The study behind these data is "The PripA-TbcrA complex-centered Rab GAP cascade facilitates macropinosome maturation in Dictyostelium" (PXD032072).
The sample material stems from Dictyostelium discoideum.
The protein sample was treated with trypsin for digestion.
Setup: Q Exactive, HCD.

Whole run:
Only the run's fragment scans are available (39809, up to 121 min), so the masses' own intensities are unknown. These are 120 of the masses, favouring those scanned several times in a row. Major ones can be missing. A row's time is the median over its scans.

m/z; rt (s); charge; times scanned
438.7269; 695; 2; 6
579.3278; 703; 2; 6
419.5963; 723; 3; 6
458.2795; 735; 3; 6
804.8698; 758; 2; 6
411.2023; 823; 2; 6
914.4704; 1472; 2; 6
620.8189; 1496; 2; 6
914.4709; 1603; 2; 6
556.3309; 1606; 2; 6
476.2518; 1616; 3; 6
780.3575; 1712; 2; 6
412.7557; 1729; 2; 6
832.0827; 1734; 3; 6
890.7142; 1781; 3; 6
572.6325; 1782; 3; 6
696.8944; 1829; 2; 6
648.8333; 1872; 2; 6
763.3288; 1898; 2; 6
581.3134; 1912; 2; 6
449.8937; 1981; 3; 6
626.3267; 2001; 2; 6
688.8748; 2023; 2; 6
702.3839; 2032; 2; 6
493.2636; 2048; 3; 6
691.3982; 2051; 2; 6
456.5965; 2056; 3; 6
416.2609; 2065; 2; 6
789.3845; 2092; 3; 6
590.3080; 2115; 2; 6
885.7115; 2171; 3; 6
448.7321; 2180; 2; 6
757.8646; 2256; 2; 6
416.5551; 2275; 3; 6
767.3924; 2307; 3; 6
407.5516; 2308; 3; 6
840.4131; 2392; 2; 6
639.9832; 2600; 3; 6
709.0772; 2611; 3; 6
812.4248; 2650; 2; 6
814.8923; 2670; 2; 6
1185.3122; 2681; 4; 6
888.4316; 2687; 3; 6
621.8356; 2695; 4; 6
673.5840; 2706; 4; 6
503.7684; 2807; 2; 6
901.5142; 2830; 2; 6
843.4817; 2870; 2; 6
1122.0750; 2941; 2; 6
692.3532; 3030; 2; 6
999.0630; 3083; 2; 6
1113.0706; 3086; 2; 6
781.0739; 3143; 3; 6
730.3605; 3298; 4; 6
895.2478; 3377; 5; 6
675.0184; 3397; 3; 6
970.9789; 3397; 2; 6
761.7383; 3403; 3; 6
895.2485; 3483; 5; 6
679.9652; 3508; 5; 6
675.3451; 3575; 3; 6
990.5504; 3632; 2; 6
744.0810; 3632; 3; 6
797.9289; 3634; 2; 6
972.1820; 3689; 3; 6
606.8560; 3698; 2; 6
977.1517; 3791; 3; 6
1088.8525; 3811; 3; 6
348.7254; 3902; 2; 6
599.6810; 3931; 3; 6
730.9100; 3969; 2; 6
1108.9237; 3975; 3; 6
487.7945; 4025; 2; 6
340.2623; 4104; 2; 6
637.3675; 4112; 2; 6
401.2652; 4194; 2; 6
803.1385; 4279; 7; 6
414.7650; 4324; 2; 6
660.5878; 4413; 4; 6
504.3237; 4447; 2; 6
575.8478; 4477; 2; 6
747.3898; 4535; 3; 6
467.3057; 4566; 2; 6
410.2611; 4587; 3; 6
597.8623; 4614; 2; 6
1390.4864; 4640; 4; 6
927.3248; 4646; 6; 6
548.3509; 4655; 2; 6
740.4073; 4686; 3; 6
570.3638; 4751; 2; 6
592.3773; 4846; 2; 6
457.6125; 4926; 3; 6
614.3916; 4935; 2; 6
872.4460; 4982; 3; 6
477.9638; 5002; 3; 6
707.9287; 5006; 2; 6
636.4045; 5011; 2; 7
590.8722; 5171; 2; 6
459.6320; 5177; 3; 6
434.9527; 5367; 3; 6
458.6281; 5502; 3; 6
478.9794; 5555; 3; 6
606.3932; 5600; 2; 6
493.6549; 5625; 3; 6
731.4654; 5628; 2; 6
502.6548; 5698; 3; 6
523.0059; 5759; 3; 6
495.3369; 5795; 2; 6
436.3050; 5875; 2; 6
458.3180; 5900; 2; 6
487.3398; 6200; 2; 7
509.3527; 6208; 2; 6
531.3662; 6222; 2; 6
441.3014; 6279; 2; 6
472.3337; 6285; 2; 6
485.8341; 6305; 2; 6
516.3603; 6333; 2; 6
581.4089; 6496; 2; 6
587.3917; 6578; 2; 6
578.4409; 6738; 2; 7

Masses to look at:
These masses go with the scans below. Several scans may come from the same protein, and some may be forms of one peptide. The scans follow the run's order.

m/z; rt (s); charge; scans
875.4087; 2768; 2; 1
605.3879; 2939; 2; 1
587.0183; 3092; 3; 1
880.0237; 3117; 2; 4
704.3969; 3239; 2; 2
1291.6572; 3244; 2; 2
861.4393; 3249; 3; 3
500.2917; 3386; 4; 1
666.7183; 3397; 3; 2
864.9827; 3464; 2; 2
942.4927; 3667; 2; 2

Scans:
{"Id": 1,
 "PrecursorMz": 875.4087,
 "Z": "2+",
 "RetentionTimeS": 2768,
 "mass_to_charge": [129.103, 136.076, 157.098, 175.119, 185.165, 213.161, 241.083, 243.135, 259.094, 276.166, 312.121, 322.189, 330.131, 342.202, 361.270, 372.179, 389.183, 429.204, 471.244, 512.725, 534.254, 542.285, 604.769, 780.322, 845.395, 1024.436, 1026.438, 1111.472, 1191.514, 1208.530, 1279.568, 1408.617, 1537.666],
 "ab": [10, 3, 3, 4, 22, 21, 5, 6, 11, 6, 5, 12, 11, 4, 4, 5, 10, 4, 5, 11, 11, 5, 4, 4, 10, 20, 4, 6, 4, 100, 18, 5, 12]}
Suggested sequence: VIEEAPSPFMDEETR
Match confidence: very strong
Protein: propionyl-CoA carboxylase (pccA, Q553S7)
Annotation:
175.119: y(1)
185.165: a(2)
213.161: b(2)
241.083: EE-H2O internal
243.135: IE internal
259.094: EE internal
276.166: y(2)
312.121: EEA-H2O internal
330.131: EEA internal
342.202: b(3)
372.179: IEE internal
471.244: b(4)
512.725: y(8)++
534.254: y(4)
542.285: b(5)
604.769: y(10)++
780.322: y(6)
1024.436: y(8)
1111.472: y(9)
1191.514: y(10)-NH3
1208.530: y(10)
1279.568: y(11)
1408.617: y(12)
1537.666: y(13)

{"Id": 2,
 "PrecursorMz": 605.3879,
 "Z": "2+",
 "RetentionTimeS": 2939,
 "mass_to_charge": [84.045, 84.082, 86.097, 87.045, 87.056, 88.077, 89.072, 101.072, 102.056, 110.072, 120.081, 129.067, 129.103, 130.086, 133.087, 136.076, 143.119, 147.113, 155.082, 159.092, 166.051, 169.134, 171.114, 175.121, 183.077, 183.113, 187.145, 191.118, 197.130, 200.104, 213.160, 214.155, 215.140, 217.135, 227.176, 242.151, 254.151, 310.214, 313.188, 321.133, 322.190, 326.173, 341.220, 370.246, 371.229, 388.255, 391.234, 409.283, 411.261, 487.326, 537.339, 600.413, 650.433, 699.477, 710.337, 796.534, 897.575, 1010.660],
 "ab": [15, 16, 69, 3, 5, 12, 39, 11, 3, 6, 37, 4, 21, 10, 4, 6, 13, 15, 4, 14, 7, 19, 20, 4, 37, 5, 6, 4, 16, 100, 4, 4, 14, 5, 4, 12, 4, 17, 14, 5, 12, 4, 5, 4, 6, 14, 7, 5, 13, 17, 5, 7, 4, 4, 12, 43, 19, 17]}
Suggested sequence: AQITPVLVQLK
Match confidence: very strong
Protein: Probable 26S proteasome non-ATPase regulatory subunit 8 (psmD8-1, P02889)
Annotation:
84.045: immonium Q-NH3
84.082: immonium K-NH3
86.097: immonium L/I
101.072: immonium Q
129.103: y(1)-H2O
130.086: y(1)-NH3
147.113: y(1)
169.134: PV-CO internal
183.077: b(2)-NH3
187.145: IT-CO internal
197.130: PV internal
200.104: b(2)
213.160: VL internal
214.155: QI-CO internal
215.140: IT internal
242.151: QI internal
310.214: PVL internal
313.188: b(3)
341.220: LVQ internal
370.246: y(3)-H2O
371.229: y(3)-NH3
388.255: y(3)
409.283: PVLV internal
411.261: ITPV internal
487.326: y(4)
537.339: PVLVQ internal
600.413: y(5)
699.477: y(6)
796.534: y(7)
897.575: y(8)
1010.660: y(9)

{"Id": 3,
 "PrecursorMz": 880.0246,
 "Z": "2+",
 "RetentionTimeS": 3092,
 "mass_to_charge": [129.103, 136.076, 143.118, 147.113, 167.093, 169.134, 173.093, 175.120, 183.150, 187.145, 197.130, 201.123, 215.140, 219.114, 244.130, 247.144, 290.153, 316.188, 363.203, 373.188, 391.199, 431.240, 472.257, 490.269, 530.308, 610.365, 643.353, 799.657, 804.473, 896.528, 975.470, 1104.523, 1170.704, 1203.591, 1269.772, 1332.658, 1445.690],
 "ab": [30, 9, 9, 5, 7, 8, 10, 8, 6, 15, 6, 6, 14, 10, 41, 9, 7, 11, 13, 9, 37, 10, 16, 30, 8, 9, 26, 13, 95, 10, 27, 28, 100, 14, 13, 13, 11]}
Suggested sequence: TAAFVVPVGLPPHVVQK
Match confidence: very strong
Protein: Calcium-binding protein P (cbpP, P35085)
Annotation:
129.103: y(1)-H2O
147.113: y(1)
169.134: VP-CO internal
173.093: b(2)
197.130: VP internal
219.114: AF internal
244.130: b(3)
247.144: FV internal
290.153: AAF internal
363.203: a(4)
373.188: b(4)-H2O
391.199: b(4)
431.240: PPHV internal
472.257: b(5)-H2O
490.269: b(5)
530.308: PPHVV internal
610.365: y(5)
804.473: y(7)
1170.704: y(11)
1269.772: y(12)

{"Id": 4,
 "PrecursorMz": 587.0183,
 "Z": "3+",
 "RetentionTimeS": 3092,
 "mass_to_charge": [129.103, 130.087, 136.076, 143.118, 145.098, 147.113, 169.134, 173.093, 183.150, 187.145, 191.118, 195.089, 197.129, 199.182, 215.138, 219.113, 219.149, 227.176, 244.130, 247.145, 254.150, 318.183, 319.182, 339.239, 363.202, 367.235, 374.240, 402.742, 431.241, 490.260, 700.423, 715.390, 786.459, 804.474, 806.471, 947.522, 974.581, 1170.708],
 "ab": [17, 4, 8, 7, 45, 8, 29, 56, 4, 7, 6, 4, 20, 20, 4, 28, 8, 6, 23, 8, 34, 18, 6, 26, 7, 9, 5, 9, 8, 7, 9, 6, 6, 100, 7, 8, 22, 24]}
Same neutral mass as scan 3, at another charge and at about the same time. Recurring here: that scan's b(2), b(3), y(1), y(7) and y(11).
Suggested sequence: TAAFVVPVGLPPHVVQK
Match confidence: very strong
Protein: Calcium-binding protein P (cbpP, P35085)
Annotation:
129.103: y(1)-H2O
130.087: y(1)-NH3
145.098: a(2)
147.113: y(1)
169.134: VP-CO internal
173.093: b(2)
191.118: AF-CO internal
197.129: VP internal
219.113: AF internal
219.149: FV-CO internal
244.130: b(3)
247.145: FV internal
254.150: PVG internal
318.183: AFV internal
367.235: PVGL internal
374.240: y(3)
402.742: y(7)++
431.241: PPHV internal
804.474: y(7)
974.581: y(9)
1170.708: y(11)

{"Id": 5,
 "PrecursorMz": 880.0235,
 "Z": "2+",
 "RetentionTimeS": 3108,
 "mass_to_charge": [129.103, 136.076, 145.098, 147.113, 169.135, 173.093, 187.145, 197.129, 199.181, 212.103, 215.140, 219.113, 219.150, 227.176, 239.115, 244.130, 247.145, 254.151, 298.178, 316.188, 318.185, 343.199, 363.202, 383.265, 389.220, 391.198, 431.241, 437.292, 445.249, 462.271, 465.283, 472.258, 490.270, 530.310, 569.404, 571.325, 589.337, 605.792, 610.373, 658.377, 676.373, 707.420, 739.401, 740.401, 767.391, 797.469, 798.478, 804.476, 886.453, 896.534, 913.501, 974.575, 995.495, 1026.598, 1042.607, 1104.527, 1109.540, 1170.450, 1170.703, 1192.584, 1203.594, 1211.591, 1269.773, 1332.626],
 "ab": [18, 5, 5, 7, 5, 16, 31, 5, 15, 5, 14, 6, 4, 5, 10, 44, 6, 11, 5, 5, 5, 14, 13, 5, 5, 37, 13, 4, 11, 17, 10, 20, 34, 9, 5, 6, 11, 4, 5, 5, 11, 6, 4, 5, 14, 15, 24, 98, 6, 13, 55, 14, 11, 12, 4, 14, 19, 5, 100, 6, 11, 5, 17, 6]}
Same neutral mass as scan 4, at another charge and at about the same time. Recurring here: that scan's b(2), b(3), y(1), y(7), y(9) and y(11).
Suggested sequence: TAAFVVPVGLPPHVVQK
Match confidence: very strong
Protein: Calcium-binding protein P (cbpP, P35085)
Annotation:
129.103: y(1)-H2O
145.098: a(2)
147.113: y(1)
169.135: VP-CO internal
173.093: b(2)
197.129: VP internal
219.113: AF internal
219.150: FV-CO internal
244.130: b(3)
247.145: FV internal
254.151: PVG internal
318.185: AFV internal
363.202: a(4)
389.220: AAFV internal
391.198: b(4)
431.241: PPHV internal
462.271: a(5)
472.258: b(5)-H2O
490.270: b(5)
530.310: PPHVV internal
571.325: b(6)-H2O
589.337: b(6)
610.373: y(5)
707.420: y(6)
804.476: y(7)
974.575: y(9)
1170.703: y(11)
1269.773: y(12)
Further peaks fit a co-eluting peptide: TITLEVEGSDNIENVK (2+, m/z 880.95): b(2) 215.140, b(3) 316.188, y(10) 1104.527, y(11) 1203.594, y(12) 1332.626

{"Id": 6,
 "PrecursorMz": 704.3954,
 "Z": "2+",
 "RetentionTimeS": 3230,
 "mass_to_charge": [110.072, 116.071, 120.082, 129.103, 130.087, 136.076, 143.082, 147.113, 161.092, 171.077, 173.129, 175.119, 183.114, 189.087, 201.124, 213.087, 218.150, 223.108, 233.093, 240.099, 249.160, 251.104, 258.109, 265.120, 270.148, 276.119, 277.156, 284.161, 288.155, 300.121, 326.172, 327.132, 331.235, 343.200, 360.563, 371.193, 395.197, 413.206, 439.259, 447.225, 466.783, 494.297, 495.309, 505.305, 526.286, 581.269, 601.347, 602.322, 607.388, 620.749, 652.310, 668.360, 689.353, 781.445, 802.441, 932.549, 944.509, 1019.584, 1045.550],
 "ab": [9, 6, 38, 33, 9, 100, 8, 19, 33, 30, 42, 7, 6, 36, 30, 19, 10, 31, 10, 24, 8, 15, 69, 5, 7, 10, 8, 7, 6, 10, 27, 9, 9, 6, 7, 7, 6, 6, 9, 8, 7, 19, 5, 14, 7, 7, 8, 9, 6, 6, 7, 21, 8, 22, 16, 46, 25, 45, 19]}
Suggested sequence: TSSISPDILYIAK
Match confidence: very strong
Protein: propionyl-CoA carboxylase (pccA, Q553S7)
Annotation:
129.103: y(1)-H2O
130.087: y(1)-NH3
136.076: immonium Y
147.113: y(1)
161.092: a(2)
171.077: b(2)-H2O
189.087: b(2)
201.124: y(2)-NH3
213.087: PD internal
218.150: y(2)
249.160: LY-CO internal
258.109: b(3)-H2O
270.148: SSI-H2O internal
276.119: b(3)
277.156: LY internal
288.155: SSI internal
300.121: SPD internal
326.172: PDI internal
331.235: y(3)
371.193: b(4)-H2O
413.206: ISPD internal
439.259: PDIL internal
466.783: y(8)++
494.297: y(4)
601.347: y(11)-H2O++
602.322: PDILY internal
607.388: y(5)
932.549: y(8)
1019.584: y(9)

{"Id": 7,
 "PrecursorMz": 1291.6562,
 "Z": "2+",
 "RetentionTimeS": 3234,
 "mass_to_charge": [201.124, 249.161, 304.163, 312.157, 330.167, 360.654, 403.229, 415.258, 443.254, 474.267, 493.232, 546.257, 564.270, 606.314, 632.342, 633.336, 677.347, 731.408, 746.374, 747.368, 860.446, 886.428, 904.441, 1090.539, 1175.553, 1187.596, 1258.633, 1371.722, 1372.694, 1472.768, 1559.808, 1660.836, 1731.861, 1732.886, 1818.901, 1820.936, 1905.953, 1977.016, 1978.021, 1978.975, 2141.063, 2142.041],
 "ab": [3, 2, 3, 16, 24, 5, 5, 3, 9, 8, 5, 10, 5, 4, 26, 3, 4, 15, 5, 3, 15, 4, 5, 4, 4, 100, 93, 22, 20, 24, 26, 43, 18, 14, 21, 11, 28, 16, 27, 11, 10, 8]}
Suggested sequence: LSELYASSATSTIAPTEEVGTAVER
Match confidence: very strong
Protein: Small ribosomal subunit protein eS1 (rps3a, Q54ZW5)
Annotation:
201.124: b(2)
304.163: y(2)
312.157: b(3)-H2O
330.167: b(3)
403.229: y(3)
415.258: a(4)
443.254: b(4)
474.267: y(4)
493.232: SELY internal
606.314: b(5)
632.342: y(6)
677.347: b(6)
731.408: y(7)
746.374: b(7)-H2O
860.446: y(8)
904.441: b(9)-H2O
1090.539: y(10)
1187.596: y(11)
1258.633: y(12)
1371.722: y(13)
1472.768: y(14)
1559.808: y(15)
1660.836: y(16)
1731.861: y(17)
1818.901: y(18)
1905.953: y(19)
1977.016: y(20)
1978.021: y(20) 13C

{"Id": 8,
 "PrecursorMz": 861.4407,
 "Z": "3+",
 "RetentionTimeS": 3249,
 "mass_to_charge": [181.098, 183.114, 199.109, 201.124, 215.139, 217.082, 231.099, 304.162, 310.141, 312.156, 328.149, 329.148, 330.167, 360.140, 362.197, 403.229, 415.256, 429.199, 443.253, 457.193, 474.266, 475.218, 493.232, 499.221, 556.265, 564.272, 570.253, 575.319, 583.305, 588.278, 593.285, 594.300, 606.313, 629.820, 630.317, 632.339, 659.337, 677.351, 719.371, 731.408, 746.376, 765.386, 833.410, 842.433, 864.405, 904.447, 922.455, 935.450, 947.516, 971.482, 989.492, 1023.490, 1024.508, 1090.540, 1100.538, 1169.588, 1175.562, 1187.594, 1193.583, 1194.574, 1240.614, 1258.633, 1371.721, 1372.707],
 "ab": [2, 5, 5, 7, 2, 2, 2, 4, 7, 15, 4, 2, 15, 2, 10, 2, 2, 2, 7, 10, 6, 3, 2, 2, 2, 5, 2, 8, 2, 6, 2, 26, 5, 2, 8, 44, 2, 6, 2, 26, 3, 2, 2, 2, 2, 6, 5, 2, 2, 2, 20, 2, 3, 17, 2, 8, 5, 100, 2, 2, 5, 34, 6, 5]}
Same neutral mass as scan 7, in a different charge state and at about the same time. Shared peaks include scan 7's y(3), y(4), y(6), y(7), y(10), y(11), y(12) and y(13).
Suggested sequence: LSELYASSATSTIAPTEEVGTAVER
Match confidence: very strong
Protein: Small ribosomal subunit protein eS1 (rps3a, Q54ZW5)
Annotation:
181.098: PT-H2O internal
183.114: b(2)-H2O
199.109: PT internal
201.124: b(2)
215.139: TI internal
217.082: SE internal
231.099: TE internal
304.162: y(2)
310.141: PTE-H2O internal
312.156: b(3)-H2O
328.149: PTE internal
330.167: b(3)
360.140: TEE internal
403.229: y(3)
415.256: a(4)
443.253: b(4)
457.193: PTEE internal
474.266: y(4)
493.232: SELY internal
556.265: PTEEV internal
575.319: y(5)
594.300: y(11)++
606.313: b(5)
629.820: y(12)++
632.339: y(6)
659.337: b(6)-H2O
677.351: b(6)
731.408: y(7)
746.376: b(7)-H2O
833.410: b(8)-H2O
842.433: y(8)-H2O
904.447: b(9)-H2O
922.455: b(9)
971.482: y(9)-H2O
989.492: y(9)
1090.540: y(10)
1169.588: y(11)-H2O
1187.594: y(11)
1193.583: b(12)-H2O
1240.614: y(12)-H2O
1258.633: y(12)
1371.721: y(13)

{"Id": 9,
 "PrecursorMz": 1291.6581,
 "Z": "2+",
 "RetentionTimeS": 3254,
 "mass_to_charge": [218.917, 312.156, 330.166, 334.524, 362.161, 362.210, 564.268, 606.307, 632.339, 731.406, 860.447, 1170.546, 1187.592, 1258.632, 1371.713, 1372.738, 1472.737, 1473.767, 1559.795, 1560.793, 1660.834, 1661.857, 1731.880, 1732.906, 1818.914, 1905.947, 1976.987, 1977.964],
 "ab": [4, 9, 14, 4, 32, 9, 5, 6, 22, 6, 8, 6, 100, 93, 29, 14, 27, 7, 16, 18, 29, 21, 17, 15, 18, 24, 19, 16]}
Same neutral mass as scan 8, at another charge and at about the same time. The peaks in common include scan 8's b(3), b(5), y(6), y(7), y(11), y(12) and y(13).
Suggested sequence: LSELYASSATSTIAPTEEVGTAVER
Match confidence: very strong
Protein: Small ribosomal subunit protein eS1 (rps3a, Q54ZW5)
Annotation:
312.156: b(3)-H2O
330.166: b(3)
606.307: b(5)
632.339: y(6)
731.406: y(7)
860.447: y(8)
1187.592: y(11)
1258.632: y(12)
1371.713: y(13)
1559.795: y(15)
1560.793: y(15) 13C
1660.834: y(16)
1731.880: y(17)
1818.914: y(18)
1905.947: y(19)
1976.987: y(20)

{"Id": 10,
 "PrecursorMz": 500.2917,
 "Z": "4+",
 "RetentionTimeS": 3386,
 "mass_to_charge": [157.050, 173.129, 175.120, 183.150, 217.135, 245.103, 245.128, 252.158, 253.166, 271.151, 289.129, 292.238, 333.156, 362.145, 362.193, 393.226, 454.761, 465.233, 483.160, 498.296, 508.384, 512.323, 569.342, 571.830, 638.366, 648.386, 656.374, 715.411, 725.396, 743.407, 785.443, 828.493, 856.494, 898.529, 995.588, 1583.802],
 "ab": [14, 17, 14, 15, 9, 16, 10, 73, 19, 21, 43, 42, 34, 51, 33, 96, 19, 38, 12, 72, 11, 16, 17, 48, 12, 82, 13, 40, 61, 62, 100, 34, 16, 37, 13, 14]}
Suggested sequence: IRIEGSSIFPIHNVFIR
Match confidence: very strong
Protein: Small ribosomal subunit protein eS1 (rps3a, Q54ZW5)
Annotation:
175.120: y(1)
217.135: FP-CO internal
245.128: FP internal
253.166: b(2)-NH3
393.226: y(6)++
498.296: y(8)++
512.323: b(4)
569.342: b(5)
571.830: y(9)++
638.366: b(6)-H2O
648.386: y(5)
656.374: b(6)
715.411: y(12)++
725.396: b(7)-H2O
743.407: b(7)
785.443: y(6)
828.493: a(8)
856.494: b(8)
898.529: y(7)
995.588: y(8)

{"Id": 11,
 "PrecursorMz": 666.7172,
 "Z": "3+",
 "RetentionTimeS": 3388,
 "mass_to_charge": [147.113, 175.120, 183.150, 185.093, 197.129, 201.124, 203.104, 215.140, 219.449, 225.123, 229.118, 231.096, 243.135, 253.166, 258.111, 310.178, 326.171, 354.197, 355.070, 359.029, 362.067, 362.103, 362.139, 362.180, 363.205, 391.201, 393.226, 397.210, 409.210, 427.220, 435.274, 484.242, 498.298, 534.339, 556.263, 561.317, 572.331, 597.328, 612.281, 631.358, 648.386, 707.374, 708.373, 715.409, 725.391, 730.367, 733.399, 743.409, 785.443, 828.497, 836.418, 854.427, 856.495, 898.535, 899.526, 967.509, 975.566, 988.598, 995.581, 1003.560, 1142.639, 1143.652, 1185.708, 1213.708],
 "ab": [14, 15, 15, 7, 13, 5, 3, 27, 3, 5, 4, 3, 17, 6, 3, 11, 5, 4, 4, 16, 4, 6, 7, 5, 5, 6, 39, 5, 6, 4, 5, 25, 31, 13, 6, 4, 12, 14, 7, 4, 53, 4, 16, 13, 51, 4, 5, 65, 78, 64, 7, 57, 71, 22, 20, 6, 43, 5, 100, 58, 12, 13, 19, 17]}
Same neutral mass as scan 10, at another charge and at about the same time. Recurring here: scan 10's y(1), y(5), y(6), y(6)++, y(7), y(8), y(8)++ and y(12)++.
Suggested sequence: IRIEGSSIFPIHNVFIR
Match confidence: very strong
Protein: Small ribosomal subunit protein eS1 (rps3a, Q54ZW5)
Annotation:
175.120: y(1)
201.124: SI internal
215.140: IE-CO internal
225.123: IE-H2O internal
243.135: IE internal
253.166: b(2)-NH3
363.205: b(7)-H2O++
393.226: y(6)++
435.274: y(3)
498.298: y(8)++
534.339: y(4)
561.317: PIHNV internal
631.358: y(5)-NH3
648.386: y(5)
715.409: y(12)++
725.391: b(7)-H2O
743.409: b(7)
785.443: y(6)
828.497: a(8)
856.495: b(8)
898.535: y(7)
975.566: a(9)
995.581: y(8)
1003.560: b(9)
1142.639: y(9)
1143.652: y(9) 13C
1185.708: a(11)
1213.708: b(11)

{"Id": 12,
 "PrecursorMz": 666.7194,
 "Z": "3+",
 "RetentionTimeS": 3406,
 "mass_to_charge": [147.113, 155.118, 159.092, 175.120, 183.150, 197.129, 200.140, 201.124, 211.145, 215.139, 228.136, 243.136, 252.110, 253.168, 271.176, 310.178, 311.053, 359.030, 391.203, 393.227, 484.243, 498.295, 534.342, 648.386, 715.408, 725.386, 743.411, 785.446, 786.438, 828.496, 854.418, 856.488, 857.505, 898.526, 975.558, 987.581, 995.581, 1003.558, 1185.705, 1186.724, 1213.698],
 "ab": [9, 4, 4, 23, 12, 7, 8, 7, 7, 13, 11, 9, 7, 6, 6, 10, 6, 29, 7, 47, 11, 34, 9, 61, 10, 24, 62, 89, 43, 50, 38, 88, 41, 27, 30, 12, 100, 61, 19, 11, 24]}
The same neutral mass as scan 10, in a different charge state and at about the same time. Recurring here: scan 10's y(1), y(5), y(6), y(6)++, y(7), y(8), y(8)++ and y(12)++.
Suggested sequence: IRIEGSSIFPIHNVFIR
Match confidence: very strong
Protein: Small ribosomal subunit protein eS1 (rps3a, Q54ZW5)
Annotation:
175.120: y(1)
183.150: PI-CO internal
201.124: SI internal
211.145: PI internal
215.139: IE-CO internal
243.136: IE internal
252.110: HN internal
253.168: b(2)-NH3
271.176: y(2)-NH3
393.227: y(6)++
498.295: y(8)++
534.342: y(4)
648.386: y(5)
715.408: y(12)++
743.411: b(7)
785.446: y(6)
828.496: a(8)
856.488: b(8)
898.526: y(7)
995.581: y(8)
1003.558: b(9)
1185.705: a(11)
1213.698: b(11)

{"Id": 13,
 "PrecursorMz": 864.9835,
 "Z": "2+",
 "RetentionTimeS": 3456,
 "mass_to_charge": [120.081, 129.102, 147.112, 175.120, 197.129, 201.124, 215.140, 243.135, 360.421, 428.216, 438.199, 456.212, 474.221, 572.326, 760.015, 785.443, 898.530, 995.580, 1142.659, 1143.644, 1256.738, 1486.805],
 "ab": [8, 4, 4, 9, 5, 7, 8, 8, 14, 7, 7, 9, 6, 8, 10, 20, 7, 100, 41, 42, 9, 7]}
Against scan 11, this peptide measures about 269.18 Da lighter. The peaks in common include that scan's y(1), y(6), y(7), y(8) and y(9). Shifted by that mass: scan 11's b(7) to 474.221 (b(5) here).
Suggested sequence: IEGSSIFPIHNVFIR
Match confidence: very strong
Protein: Small ribosomal subunit protein eS1 (rps3a, Q54ZW5)
Annotation:
120.081: immonium F
175.120: y(1)
201.124: SI internal
215.140: a(2)
243.135: b(2)
456.212: b(5)-H2O
474.221: b(5)
785.443: y(6)
898.530: y(7)
995.580: y(8)
1142.659: y(9)
1486.805: y(13)

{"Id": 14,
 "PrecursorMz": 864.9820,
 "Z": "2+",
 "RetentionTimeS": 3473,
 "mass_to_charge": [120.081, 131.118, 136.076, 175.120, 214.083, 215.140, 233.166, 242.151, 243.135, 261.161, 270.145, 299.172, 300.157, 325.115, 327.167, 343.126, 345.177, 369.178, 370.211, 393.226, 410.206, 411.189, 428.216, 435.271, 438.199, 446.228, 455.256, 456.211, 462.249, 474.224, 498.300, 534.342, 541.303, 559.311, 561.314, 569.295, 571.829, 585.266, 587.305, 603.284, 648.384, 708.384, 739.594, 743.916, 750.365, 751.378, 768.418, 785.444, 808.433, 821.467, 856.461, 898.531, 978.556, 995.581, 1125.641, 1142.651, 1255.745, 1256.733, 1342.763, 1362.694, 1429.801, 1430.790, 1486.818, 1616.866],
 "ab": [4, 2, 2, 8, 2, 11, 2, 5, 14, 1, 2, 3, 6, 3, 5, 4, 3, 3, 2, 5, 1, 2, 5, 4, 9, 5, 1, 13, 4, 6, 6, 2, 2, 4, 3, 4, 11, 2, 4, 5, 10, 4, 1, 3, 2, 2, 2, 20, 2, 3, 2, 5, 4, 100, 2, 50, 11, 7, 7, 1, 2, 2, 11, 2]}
The same precursor as scan 13 and at about the same time. The peaks in common include that scan's b(2), b(5), y(1), y(6), y(7), y(8), y(9) and y(13).
Suggested sequence: IEGSSIFPIHNVFIR
Match confidence: very strong
Protein: Small ribosomal subunit protein eS1 (rps3a, Q54ZW5)
Annotation:
120.081: immonium F
175.120: y(1)
215.140: a(2)
233.166: IF-CO internal
243.135: b(2)
261.161: IF internal
300.157: b(3)
345.177: GSSI internal
369.178: b(4)-H2O
435.271: y(3)
446.228: a(5)
456.211: b(5)-H2O
462.249: PIHN internal
474.224: b(5)
534.342: y(4)
559.311: a(6)
561.314: PIHNV internal
569.295: b(6)-H2O
571.829: y(9)++
587.305: b(6)
648.384: y(5)
708.384: PIHNVF internal
743.916: y(13)++
768.418: y(6)-NH3
785.444: y(6)
808.433: y(14)++
856.461: prec-NH3++
898.531: y(7)
978.556: y(8)-NH3
995.581: y(8)
1142.651: y(9)
1255.745: y(10)
1342.763: y(11)
1429.801: y(12)
1486.818: y(13)

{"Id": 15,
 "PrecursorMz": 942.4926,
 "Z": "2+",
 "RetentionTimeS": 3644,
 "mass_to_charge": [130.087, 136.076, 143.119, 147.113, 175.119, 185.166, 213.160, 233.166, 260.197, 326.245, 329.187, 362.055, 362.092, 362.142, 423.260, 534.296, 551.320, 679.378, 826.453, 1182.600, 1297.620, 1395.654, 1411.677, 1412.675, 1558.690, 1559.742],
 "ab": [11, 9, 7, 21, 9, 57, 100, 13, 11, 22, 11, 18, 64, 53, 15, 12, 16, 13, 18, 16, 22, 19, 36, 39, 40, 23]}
Suggested sequence: VLLFNDNNQFQQYIK
Match confidence: very strong
Protein: Probable 26S proteasome non-ATPase regulatory subunit 8 (psmD8-1, P02889)
Annotation:
130.087: y(1)-NH3
136.076: immonium Y
147.113: y(1)
185.166: a(2)
213.160: b(2)
260.197: y(2)
326.245: b(3)
423.260: y(3)
534.296: y(4)-NH3
551.320: y(4)
679.378: y(5)
826.453: y(6)
1182.600: y(9)
1297.620: y(10)
1411.677: y(11)
1412.675: y(11) 13C

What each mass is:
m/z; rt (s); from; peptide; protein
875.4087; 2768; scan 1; VIEEAPSPFMDEETR; pccA
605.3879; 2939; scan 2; AQITPVLVQLK; psmD8-1
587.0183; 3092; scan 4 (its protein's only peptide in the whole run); TAAFVVPVGLPPHVVQK; cbpP (rests on one peptide)
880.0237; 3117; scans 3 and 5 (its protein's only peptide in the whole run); TAAFVVPVGLPPHVVQK; cbpP (rests on one peptide)
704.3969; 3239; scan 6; TSSISPDILYIAK; pccA
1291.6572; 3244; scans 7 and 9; LSELYASSATSTIAPTEEVGTAVER; rps3a
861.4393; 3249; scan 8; LSELYASSATSTIAPTEEVGTAVER; rps3a
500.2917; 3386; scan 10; IRIEGSSIFPIHNVFIR; rps3a
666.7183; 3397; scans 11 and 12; IRIEGSSIFPIHNVFIR; rps3a
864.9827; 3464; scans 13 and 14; IEGSSIFPIHNVFIR; rps3a
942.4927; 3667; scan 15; VLLFNDNNQFQQYIK; psmD8-1

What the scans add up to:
- Scans 1 and 6: 2 peptides of propionyl-CoA carboxylase (pccA, Q553S7). These scans cover residues 267-281 and 516-528 of its 714 residues.
- Scans 2 and 15: 2 peptides of Probable 26S proteasome non-ATPase regulatory subunit 8 (psmD8-1, P02889). These scans cover residues 24-34 and 206-220 of its 263 residues.
- Scans 7, 8, 9, 10, 11, 12, 13 and 14: 3 peptides of Small ribosomal subunit protein eS1 (rps3a, Q54ZW5). These scans cover residues 210-226 and 241-265 of its 273 residues.